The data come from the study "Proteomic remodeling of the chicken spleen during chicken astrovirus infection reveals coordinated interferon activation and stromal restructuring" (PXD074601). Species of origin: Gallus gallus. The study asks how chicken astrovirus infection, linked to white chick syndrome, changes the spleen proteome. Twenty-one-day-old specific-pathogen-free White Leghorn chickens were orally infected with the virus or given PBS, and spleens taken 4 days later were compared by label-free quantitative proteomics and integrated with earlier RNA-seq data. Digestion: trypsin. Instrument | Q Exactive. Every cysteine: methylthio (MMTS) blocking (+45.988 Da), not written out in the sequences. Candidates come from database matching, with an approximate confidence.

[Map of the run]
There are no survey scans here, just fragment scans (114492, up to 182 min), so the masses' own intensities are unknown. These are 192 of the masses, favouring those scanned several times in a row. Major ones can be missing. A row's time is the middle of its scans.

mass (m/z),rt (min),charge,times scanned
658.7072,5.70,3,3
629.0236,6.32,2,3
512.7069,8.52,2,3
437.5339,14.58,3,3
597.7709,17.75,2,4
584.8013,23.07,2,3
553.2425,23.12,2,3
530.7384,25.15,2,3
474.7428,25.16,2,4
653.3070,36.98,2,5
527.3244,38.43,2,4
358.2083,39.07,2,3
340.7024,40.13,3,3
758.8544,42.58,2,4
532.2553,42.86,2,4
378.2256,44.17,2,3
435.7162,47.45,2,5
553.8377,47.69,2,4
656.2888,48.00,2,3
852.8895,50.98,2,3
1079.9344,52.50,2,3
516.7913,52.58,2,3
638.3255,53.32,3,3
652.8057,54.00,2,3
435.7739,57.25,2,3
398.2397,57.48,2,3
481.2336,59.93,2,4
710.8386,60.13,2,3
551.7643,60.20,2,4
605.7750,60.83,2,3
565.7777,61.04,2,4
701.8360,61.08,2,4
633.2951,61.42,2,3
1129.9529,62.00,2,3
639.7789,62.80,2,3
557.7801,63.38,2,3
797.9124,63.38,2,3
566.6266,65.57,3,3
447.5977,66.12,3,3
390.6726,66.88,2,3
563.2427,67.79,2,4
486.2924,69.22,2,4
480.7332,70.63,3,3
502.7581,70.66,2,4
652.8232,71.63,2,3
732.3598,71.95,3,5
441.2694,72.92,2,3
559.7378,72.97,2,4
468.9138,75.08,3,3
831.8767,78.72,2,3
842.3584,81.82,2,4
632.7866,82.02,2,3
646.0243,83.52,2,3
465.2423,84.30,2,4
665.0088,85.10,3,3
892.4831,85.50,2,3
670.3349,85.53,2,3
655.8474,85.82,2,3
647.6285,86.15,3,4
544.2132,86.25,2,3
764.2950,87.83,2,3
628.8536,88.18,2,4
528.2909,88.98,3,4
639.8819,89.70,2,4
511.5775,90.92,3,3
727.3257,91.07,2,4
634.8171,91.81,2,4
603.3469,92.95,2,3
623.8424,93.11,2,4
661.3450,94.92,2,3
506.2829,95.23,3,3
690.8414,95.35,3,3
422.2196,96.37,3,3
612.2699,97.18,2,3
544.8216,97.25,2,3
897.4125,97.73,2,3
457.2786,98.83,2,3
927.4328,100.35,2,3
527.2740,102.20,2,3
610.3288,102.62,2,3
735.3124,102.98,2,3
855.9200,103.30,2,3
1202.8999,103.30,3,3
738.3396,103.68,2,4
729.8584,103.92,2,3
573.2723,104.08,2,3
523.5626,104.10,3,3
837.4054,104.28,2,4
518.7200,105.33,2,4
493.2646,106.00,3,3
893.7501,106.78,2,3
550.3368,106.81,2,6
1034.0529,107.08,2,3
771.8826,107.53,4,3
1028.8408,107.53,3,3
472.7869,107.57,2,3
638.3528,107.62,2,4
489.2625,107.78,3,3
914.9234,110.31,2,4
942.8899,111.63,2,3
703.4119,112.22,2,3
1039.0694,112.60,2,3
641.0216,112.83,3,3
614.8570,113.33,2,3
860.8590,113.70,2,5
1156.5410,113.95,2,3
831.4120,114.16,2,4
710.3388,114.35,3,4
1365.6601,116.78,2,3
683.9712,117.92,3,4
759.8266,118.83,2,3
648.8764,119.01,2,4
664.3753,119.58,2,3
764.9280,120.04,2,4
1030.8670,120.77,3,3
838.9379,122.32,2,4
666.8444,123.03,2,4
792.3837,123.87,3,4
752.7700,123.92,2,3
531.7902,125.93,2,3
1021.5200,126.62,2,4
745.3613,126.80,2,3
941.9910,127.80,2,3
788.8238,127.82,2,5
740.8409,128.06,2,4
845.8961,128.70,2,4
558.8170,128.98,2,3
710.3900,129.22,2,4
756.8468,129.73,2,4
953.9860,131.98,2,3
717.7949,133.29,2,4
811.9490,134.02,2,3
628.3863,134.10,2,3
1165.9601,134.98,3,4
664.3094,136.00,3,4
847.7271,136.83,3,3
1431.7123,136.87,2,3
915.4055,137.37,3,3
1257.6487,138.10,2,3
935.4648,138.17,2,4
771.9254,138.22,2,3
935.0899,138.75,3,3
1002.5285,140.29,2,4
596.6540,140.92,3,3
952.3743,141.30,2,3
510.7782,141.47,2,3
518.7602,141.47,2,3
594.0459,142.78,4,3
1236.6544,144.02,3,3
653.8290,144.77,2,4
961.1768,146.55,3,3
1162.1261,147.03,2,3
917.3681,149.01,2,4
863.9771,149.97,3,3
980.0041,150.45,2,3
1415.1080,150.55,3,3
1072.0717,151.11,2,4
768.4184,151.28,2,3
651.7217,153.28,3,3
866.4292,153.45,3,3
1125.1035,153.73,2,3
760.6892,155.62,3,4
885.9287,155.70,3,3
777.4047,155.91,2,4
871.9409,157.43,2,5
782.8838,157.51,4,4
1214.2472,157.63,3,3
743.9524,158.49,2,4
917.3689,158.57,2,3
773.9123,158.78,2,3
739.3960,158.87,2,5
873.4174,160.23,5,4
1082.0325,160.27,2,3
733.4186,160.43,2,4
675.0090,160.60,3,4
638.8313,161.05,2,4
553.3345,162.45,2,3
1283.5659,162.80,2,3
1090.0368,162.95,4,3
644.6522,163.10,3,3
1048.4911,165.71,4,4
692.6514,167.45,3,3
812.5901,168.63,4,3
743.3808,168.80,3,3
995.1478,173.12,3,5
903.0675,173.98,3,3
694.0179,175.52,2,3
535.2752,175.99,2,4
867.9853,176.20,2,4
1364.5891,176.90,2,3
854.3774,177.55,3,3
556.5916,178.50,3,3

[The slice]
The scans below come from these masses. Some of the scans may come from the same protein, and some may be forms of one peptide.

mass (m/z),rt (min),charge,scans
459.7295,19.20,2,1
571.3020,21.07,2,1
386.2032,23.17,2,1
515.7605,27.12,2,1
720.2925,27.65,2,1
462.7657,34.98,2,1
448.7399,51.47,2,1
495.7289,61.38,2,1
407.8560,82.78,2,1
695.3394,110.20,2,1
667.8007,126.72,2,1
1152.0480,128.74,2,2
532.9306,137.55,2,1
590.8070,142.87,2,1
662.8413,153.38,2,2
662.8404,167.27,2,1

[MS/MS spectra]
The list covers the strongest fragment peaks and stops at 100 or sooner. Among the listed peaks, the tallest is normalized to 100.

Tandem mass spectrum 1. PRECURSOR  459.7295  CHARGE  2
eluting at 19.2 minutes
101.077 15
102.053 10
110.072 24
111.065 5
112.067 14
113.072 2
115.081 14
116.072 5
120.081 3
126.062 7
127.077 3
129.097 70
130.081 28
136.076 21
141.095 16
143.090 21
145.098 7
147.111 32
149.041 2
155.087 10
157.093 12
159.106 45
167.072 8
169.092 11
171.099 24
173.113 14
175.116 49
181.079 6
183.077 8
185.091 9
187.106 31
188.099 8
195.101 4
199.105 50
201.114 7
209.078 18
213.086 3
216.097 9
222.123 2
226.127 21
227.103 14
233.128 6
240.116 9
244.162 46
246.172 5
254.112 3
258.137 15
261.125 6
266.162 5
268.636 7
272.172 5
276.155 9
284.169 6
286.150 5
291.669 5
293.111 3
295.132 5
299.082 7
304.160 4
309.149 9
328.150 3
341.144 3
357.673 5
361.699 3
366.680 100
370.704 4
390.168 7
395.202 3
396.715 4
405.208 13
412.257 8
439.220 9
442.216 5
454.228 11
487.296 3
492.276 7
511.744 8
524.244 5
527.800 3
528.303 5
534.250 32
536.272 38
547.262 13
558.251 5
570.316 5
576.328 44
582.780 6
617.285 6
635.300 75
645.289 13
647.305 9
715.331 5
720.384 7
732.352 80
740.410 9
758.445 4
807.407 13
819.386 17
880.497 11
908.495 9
Candidate peptides:
1. VSPTETER (99%)
Fragment matches:
- y6^2, 366.680
- y6, 732.352
- y5, 635.300
- y1, 175.116
- y4, 534.250
- b2, 187.106
- y7, 819.386
- y3, 405.208
- Imm-E, 102.053
- y5-18^2, 309.149
- y5-18, 617.285
- y6-17, 715.331
- y6-18^2, 357.673
- y2-18, 286.150
- y2, 304.160
- int PTE, 328.150

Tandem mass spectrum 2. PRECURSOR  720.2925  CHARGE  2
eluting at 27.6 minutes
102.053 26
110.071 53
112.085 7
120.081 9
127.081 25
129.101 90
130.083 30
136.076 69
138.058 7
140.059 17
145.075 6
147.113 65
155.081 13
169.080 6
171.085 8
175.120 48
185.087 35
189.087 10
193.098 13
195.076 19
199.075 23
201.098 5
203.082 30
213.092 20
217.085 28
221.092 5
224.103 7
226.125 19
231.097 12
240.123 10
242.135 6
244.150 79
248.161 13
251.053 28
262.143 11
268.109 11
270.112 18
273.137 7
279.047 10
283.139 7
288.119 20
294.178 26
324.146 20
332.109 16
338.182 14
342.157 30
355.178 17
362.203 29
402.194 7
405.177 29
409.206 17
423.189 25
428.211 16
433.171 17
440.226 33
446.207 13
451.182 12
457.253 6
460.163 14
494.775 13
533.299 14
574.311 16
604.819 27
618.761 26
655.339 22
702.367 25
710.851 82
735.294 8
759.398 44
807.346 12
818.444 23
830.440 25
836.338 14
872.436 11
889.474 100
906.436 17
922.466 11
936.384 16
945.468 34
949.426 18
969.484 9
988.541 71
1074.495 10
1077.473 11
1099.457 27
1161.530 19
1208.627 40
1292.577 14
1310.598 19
Candidate peptides:
1. ECSEDAGQTTQPK (90%)
Fragment matches:
- y1-18, 129.101
- y1, 147.113
- y7, 759.398
- y9, 945.468
- a2, 251.053
- a1, 102.053
- y8, 830.440
- y6, 702.367
- y11, 1161.530
- y5, 574.311
- b2, 279.047
- y10, 1074.495
Looks chimeric with: ETGYVAERPSTTK (2+), giving b2 231.097, y2 248.161, b3 288.119, b4 451.182, y8 889.474, y9 988.541, y11 1208.627

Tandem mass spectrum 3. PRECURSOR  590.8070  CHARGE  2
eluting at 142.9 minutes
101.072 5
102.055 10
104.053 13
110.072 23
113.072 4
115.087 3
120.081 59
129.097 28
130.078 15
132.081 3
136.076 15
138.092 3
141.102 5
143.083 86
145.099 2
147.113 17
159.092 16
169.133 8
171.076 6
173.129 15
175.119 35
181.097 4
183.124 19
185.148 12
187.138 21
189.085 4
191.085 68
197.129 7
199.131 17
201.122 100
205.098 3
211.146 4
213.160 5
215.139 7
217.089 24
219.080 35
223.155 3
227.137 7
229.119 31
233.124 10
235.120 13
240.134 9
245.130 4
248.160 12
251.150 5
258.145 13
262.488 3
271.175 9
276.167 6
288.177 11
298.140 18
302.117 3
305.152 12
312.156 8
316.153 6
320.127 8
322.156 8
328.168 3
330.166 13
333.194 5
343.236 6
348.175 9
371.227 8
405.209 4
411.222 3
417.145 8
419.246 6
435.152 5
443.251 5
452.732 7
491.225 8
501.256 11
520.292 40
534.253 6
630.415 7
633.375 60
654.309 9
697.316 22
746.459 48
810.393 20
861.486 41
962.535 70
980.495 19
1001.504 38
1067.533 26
Candidate peptides:
1. SMTDILTMLR (99%)
Fragment matches:
- y8, 962.535
- a2, 191.085
- y5, 633.375
- y6, 746.459
- y7, 861.486
- y4, 520.292
- b2, 219.080
- y1, 175.119
- Imm-M, 104.053
- int TDI, 330.166
- y2-17, 271.175
- int TDI-18, 312.156
- b4-18, 417.145
- b3, 320.127
- y3, 419.246
- b4, 435.152
- int TDIL, 443.251
- b3-18, 302.117

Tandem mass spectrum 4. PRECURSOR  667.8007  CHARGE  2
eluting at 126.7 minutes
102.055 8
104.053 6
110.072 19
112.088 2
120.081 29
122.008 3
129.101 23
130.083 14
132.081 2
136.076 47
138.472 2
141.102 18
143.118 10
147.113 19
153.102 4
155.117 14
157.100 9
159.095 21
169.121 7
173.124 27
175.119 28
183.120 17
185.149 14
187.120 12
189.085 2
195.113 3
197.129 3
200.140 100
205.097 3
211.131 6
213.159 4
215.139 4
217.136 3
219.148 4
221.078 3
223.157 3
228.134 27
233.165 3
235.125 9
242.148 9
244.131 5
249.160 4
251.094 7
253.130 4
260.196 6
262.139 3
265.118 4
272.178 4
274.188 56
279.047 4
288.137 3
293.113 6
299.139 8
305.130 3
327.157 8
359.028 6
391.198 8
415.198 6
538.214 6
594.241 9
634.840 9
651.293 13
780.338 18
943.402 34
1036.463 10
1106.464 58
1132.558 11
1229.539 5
Candidate peptides:
1. NIYYELCDVR at M+1 (99%)
Fragment matches:
- a2, 200.140
- y8, 1106.464
- y2, 274.188
- Imm-Y, 136.076
- y7, 943.402
- y1, 175.119
- b2, 228.134
- y6, 780.338
- y5, 651.293
- b3, 391.198
- Imm-E, 102.055
- y4, 538.214
- int YE, 293.113
- int YE-28, 265.118
- Imm-R-17, 112.088

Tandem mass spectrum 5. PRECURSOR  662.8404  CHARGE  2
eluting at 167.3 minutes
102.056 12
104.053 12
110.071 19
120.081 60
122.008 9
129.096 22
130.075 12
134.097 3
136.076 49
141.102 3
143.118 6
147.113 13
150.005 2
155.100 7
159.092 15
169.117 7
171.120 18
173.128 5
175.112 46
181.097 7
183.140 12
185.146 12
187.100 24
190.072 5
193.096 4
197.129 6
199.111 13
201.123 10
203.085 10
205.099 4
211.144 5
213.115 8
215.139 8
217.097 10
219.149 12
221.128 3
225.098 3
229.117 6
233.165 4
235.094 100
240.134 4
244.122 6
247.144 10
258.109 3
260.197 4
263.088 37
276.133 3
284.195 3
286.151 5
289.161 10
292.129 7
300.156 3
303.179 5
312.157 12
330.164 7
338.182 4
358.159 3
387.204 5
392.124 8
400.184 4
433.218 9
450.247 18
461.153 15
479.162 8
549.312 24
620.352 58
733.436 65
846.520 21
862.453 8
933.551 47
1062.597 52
Candidate peptides:
1. CIESLLAVFQR (99%)
Fragment matches:
- a2, 235.094
- y6, 733.436
- Imm-F, 120.081
- y5, 620.352
- y9, 1062.597
- y8, 933.551
- b2, 263.088
- y4, 549.312
- y7, 846.520
- y3, 450.247
- b4-18, 461.153
- int IES-18, 312.157
- Imm-E, 102.056
- int VF-28, 219.149
- int SL, 201.123
- int VF, 247.144
- y3-17, 433.218
- a1, 122.008
- b3, 392.124
- b4, 479.162
- int IES, 330.164
- int SL-28, 173.128
- y2-17, 286.151
- y2, 303.179
- int FQ, 276.133
- int LAV, 284.195

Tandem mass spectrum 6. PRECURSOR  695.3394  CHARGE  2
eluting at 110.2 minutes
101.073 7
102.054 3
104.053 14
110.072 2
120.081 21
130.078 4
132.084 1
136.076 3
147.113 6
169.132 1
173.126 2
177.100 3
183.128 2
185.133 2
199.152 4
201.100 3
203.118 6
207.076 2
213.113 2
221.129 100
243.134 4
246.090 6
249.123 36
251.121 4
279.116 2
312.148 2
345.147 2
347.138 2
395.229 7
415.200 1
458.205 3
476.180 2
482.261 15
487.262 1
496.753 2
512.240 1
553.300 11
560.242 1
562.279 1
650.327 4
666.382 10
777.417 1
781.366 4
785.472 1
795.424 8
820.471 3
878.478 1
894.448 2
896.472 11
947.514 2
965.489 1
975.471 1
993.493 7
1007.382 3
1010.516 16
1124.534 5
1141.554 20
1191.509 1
Candidate peptides:
1. TFMNTELASFTK (99%)
Fragment matches:
- a2, 221.129
- b2, 249.123
- Imm-F, 120.081
- y10, 1141.554
- y9, 1010.516
- y4, 482.261
- Imm-M, 104.053
- y5, 553.300
- y8, 896.472
- y6, 666.382
- y7, 795.424
- y9-17, 993.493
- y3, 395.229
- y1, 147.113
- int MN, 246.090
- y10-17, 1124.534
- int FM-28, 251.121
- int EL, 243.134
- Imm-E, 102.054
- int MNT, 347.138
- y9-18^2, 496.753
- int MNTE, 476.180
- int FM, 279.116
- y10-18^2, 562.279
- y7-18, 777.417

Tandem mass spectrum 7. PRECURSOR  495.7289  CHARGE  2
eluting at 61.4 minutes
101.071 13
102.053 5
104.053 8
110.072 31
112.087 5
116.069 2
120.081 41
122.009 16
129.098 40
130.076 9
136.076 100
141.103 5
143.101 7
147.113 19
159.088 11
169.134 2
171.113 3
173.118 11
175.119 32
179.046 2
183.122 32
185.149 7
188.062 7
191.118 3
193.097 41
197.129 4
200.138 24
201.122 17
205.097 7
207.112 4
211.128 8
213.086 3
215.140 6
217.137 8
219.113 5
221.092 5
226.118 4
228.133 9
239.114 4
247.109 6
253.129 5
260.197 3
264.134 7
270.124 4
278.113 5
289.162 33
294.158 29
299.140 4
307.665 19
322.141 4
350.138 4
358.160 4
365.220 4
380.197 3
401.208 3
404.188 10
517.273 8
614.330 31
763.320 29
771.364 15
Candidate peptides:
1. QVCPLDNR (99%)
Fragment matches:
- y2, 289.162
- y1, 175.119
- y5, 614.330
- y6, 763.320
- a2, 200.138
- y5^2, 307.665
- a1, 101.071
- y3, 404.188
- b2, 228.133
- y4, 517.273
- Imm-R-17, 112.087

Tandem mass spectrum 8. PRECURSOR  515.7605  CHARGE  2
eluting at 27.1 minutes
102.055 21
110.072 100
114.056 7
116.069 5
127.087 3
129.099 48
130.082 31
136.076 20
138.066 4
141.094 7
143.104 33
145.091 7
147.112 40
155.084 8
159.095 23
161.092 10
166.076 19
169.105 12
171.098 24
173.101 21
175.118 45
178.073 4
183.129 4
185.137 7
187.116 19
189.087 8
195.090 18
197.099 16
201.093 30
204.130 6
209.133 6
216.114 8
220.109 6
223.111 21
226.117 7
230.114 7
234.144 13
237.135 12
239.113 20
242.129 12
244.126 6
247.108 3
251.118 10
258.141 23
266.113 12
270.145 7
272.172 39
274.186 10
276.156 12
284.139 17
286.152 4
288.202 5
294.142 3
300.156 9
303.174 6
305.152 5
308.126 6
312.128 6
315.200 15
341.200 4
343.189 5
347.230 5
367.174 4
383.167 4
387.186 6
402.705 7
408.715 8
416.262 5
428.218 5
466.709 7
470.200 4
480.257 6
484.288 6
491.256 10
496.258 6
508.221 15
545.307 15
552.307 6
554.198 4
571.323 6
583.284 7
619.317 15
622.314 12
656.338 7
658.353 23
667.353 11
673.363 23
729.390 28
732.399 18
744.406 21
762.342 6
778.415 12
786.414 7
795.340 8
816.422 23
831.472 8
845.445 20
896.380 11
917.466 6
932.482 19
Candidate peptides:
1. [Acetyl]-ATSASSHLSK (99%)
Fragment matches:
- Imm-H, 110.072
- y1, 147.112
- y7, 729.390
- y6, 658.353
- y8, 816.422
- y2, 234.144
- y8^2, 408.715
- b1, 114.056
- y9, 917.466
- y5, 571.323
- y4, 484.288
- y3, 347.230
Looks chimeric with: VSTAQEIQR (2+), giving y1 175.118, y3 416.262, y4 545.307, y5 673.363, y6 744.406, y7 845.445, y8 932.482

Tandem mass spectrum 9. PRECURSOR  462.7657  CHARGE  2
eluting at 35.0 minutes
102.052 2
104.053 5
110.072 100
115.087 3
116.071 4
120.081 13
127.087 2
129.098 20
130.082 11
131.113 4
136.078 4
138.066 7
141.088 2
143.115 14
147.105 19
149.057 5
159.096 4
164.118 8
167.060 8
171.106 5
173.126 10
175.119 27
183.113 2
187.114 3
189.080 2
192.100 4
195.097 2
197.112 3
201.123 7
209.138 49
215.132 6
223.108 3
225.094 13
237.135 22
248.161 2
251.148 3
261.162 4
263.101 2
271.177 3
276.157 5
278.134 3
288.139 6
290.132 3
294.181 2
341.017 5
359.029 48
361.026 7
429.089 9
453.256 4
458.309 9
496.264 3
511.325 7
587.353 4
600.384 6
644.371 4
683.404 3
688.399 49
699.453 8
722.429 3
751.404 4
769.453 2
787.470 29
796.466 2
Candidate peptides:
1. HVTEGLLR (99%)
Fragment matches:
- Imm-H, 110.072
- y6, 688.399
- a2, 209.138
- y7, 787.470
- y1, 175.119
- b2, 237.135
- y4, 458.309
- int VT, 201.123
- y5, 587.353
- y2-17, 271.177
- y7-18, 769.453
- int VT-18, 183.113
- y5^2, 294.181

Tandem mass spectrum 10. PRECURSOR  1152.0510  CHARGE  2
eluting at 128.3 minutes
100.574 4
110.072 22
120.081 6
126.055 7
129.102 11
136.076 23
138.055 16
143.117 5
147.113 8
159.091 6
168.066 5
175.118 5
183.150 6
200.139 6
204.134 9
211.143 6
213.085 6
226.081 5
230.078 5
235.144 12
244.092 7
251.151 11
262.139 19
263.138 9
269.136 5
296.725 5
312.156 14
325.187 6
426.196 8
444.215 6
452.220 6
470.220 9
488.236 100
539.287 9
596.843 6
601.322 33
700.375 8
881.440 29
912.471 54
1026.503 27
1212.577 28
Candidate peptides:
1. VYENDDQLLWNPDVLPEDK at M+1 (98%)
Fragment matches:
- y4, 488.236
- y8, 912.471
- y5, 601.322
- y10, 1212.577
- y9, 1026.503
- Imm-Y, 136.076
- y2, 262.139
- int PDV, 312.156
- a2, 235.144
- y1-18, 129.102
- b2, 263.138
- y4-18, 470.220
- int NPDV, 426.196
- y1, 147.113
- y6, 700.375
- int EN, 244.092
- int LP, 211.143
- int PD, 213.085
- Imm-W, 159.091
- int LP-28, 183.150
- int ND, 230.078
- int EN-18, 226.081

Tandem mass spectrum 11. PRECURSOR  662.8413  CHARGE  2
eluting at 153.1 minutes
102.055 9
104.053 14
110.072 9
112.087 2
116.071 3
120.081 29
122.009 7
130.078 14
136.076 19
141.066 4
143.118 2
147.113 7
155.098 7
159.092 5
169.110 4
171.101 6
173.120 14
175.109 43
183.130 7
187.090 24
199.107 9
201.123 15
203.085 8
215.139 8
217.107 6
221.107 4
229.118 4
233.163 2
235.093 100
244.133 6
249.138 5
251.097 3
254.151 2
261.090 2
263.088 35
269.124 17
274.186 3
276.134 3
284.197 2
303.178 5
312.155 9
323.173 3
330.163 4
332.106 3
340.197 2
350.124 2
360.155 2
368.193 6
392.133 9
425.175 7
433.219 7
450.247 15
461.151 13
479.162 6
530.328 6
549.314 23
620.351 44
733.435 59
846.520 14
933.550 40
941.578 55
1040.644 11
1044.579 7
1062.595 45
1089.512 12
The same precursor as scan 5, but 14 min earlier. Recurring here: scan 5's y2, y3, y4, y5, y6, y7, y8 and y9.
Candidate peptides:
1. CIESLLAVFQR (99%)
Fragment matches:
- a2, 235.093
- y6, 733.435
- y9, 1062.595
- y5, 620.351
- y8, 933.550
- b2, 263.088
- Imm-F, 120.081
- y4, 549.314
- y3, 450.247
- int SL, 201.123
- y7, 846.520
- b4-18, 461.151
- Imm-E, 102.055
- b3, 392.133
- a1, 122.009
- y3-17, 433.219
- y9-18, 1044.579
- b4, 479.162
- y2, 303.178
- int FQ, 276.134
- int LAV, 284.197
- Imm-R-17, 112.087

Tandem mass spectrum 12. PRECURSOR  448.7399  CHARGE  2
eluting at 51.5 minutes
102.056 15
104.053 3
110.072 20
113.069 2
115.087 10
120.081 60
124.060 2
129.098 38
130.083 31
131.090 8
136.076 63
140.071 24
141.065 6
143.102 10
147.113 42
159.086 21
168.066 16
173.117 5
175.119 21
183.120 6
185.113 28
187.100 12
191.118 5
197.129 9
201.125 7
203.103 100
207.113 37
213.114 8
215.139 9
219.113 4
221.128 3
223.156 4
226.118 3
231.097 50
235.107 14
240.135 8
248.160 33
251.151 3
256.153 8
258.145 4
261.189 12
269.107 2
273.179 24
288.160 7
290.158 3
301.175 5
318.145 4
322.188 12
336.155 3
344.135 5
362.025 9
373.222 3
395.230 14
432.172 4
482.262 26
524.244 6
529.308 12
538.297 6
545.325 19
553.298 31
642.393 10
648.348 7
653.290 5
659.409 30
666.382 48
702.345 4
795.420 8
Relative to scan 6, this peptide measures about 493.20 Da lighter. Shared peaks include that scan's y1, y3, y4, y5, y6 and y7.
Candidate peptides:
1. TELASFTK (99%)
Fragment matches:
- a2, 203.103
- Imm-F, 120.081
- b2, 231.097
- y6, 666.382
- y1, 147.113
- y2, 248.160
- y5, 553.298
- y4, 482.262
- Imm-E, 102.056
- y3, 395.230
- y7, 795.420
- int SFT-18, 318.145
- int SFT, 336.155

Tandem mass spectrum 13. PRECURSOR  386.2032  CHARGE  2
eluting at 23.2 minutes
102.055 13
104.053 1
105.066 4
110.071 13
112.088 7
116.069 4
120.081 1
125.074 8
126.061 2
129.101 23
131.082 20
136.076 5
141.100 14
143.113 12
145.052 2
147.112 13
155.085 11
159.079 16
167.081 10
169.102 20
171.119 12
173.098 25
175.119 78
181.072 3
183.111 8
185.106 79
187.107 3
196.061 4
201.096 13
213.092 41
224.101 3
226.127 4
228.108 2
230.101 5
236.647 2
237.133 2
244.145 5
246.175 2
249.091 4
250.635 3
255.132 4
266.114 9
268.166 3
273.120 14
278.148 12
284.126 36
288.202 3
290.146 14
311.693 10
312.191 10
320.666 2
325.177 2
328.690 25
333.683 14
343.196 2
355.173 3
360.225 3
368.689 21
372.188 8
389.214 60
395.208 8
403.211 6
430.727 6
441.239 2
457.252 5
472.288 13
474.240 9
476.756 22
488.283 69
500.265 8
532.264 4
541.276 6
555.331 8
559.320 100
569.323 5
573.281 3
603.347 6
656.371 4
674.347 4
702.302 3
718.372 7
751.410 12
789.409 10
Candidate peptides:
1. DPAVVDR (99%)
Fragment matches:
- y5, 559.320
- y1, 175.119
- y4, 488.283
- y3, 389.214
- b3, 284.126
- y6^2, 328.690
- y2-17, 273.120
- y2, 290.146
- b3-18, 266.114
- y3-17, 372.188
- Imm-R-17, 112.088
- y6, 656.371
- int PAV, 268.166

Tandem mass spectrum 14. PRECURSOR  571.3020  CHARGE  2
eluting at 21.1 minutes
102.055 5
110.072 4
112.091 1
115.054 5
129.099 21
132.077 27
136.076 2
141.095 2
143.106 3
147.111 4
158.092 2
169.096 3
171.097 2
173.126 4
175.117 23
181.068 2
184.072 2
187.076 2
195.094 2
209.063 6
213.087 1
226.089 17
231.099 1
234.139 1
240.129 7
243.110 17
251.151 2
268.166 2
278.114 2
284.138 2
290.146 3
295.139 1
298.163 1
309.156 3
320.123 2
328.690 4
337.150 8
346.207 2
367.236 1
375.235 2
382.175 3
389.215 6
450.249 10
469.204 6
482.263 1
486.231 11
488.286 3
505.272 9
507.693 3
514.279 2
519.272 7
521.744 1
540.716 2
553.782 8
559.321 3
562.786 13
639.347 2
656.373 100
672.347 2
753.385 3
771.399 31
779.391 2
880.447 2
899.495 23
Against scan 13, the neutral mass is about 370.20 Da heavier. The peaks in common include that scan's y1, y2, y3, y4, y5, y6 and y6^2.
Candidate peptides:
1. NQKDPAVVDR (99%)
Fragment matches:
- y6, 656.373
- y7, 771.399
- y8, 899.495
- y1, 175.117
- b2, 243.110
- precursor-17^2, 562.786
- b4, 486.231
- y8^2, 450.249
- y9-18^2, 505.272
- b4-17, 469.204
- y3, 389.215
- y6^2, 328.690
- y5, 559.321
- y4, 488.286
- int PA, 169.096
- y2, 290.146
- b7, 753.385
- y6-17, 639.347
- int PAV, 268.166
- y1-17, 158.092
- y9^2, 514.279
- int PAVVD, 482.263
- int DP, 213.087
- int PAVV, 367.236

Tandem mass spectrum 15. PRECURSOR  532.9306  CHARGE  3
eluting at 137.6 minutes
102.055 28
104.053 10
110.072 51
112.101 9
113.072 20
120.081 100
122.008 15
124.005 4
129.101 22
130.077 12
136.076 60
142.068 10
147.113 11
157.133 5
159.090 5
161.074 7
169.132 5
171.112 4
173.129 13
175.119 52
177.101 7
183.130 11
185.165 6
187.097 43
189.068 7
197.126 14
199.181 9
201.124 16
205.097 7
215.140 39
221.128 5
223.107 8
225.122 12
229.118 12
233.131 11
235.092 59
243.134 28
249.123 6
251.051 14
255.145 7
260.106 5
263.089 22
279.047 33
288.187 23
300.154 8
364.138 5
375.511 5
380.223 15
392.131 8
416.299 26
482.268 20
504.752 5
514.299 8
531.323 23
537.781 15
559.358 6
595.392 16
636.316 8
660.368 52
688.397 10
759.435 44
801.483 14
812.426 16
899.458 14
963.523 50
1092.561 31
Candidate peptides:
1. LCELEGFVEDLKR (99%)
Fragment matches:
- Imm-F, 120.081
- a2, 235.092
- y5, 660.368
- y1, 175.119
- y8, 963.523
- y6, 759.435
- int EL-28, 215.140
- int CE, 279.047
- y9, 1092.561
- Imm-E, 102.055
- int EL, 243.134
- y3, 416.299
- y4, 531.323
- b2, 263.089
- y8^2, 482.268
- int VE-28, 201.124
- y6^2, 380.223
- y9-18^2, 537.781
- int CE-28, 251.051
- int VE, 229.118
- int EL-18, 225.122
- y4-17, 514.299
- int LEG, 300.154
- b3, 392.131
- int GF, 205.097
- int GF-28, 177.101
- a3, 364.138

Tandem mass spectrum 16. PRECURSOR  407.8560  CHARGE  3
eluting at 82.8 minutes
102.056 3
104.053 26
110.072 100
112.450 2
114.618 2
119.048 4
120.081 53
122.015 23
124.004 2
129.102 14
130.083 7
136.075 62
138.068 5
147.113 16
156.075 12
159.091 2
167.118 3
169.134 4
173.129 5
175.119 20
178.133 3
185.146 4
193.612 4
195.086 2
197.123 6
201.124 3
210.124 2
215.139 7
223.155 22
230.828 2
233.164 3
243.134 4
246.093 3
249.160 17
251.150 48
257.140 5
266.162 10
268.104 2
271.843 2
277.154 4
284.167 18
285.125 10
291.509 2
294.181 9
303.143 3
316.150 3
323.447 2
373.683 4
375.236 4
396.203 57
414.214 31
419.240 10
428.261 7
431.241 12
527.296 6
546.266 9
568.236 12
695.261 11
Candidate peptides:
1. HLYICDFHK (99%)
Fragment matches:
- Imm-H, 110.072
- Imm-Y, 136.075
- b3-18, 396.203
- Imm-F, 120.081
- b2, 251.150
- b3, 414.214
- a2, 223.155
- y2, 284.167
- int LY-28, 249.160
- y1, 147.113
- y1-18, 129.102
- y3, 431.241
- y5, 695.261
- y2-18, 266.162
- y4, 546.266
- b4, 527.296
- int LY, 277.154

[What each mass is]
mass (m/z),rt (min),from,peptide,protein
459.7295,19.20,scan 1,VSPTETER,S100A11
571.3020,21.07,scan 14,NQKDPAVVDR,S100A11
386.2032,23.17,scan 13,DPAVVDR,S100A11
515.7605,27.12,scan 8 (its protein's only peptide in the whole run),[Acetyl]-ATSASSHLSK,GLUL (rests on one peptide)
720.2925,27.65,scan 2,ECSEDAGQTTQPK,KIAA1217 (A0A8V0XQ45)
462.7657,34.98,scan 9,HVTEGLLR,KIAA1217 (A0A8V0XQ45)
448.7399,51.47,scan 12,TELASFTK,S100A11
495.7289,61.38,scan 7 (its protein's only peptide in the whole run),QVCPLDNR,RBX1 (rests on one peptide)
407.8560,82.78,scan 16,HLYICDFHK,SAP30 like (A0A8V0YVC0)
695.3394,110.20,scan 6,TFMNTELASFTK,S100A11
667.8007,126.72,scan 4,NIYYELCDVR at M+1,KIAA1217 (A0A8V0XQ45)
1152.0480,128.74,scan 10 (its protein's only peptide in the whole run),VYENDDQLLWNPDVLPEDK at M+1,MIER1 (rests on one peptide)
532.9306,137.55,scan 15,LCELEGFVEDLKR,KIAA1217 (A0A8V0XQ45)
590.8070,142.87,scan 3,SMTDILTMLR,KIAA1217 (A0A8V0XQ45)
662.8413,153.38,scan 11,CIESLLAVFQR,S100A11
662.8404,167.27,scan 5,CIESLLAVFQR,S100A11

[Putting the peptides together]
- Scans 1, 5, 6, 11, 12, 13 and 14: 6 peptides of Protein S100-A11 (S100A11, P24479). These scans cover residues 4-22 and 40-61 of its 101 residues.
- Scans 2, 3, 4, 9 and 15: 5 peptides of KIAA1217 (KIAA1217, A0A8V0XQ45). These scans cover residues 268-277, 715-727, 799-808, 810-817 and 1089-1101 of its 1942 residues.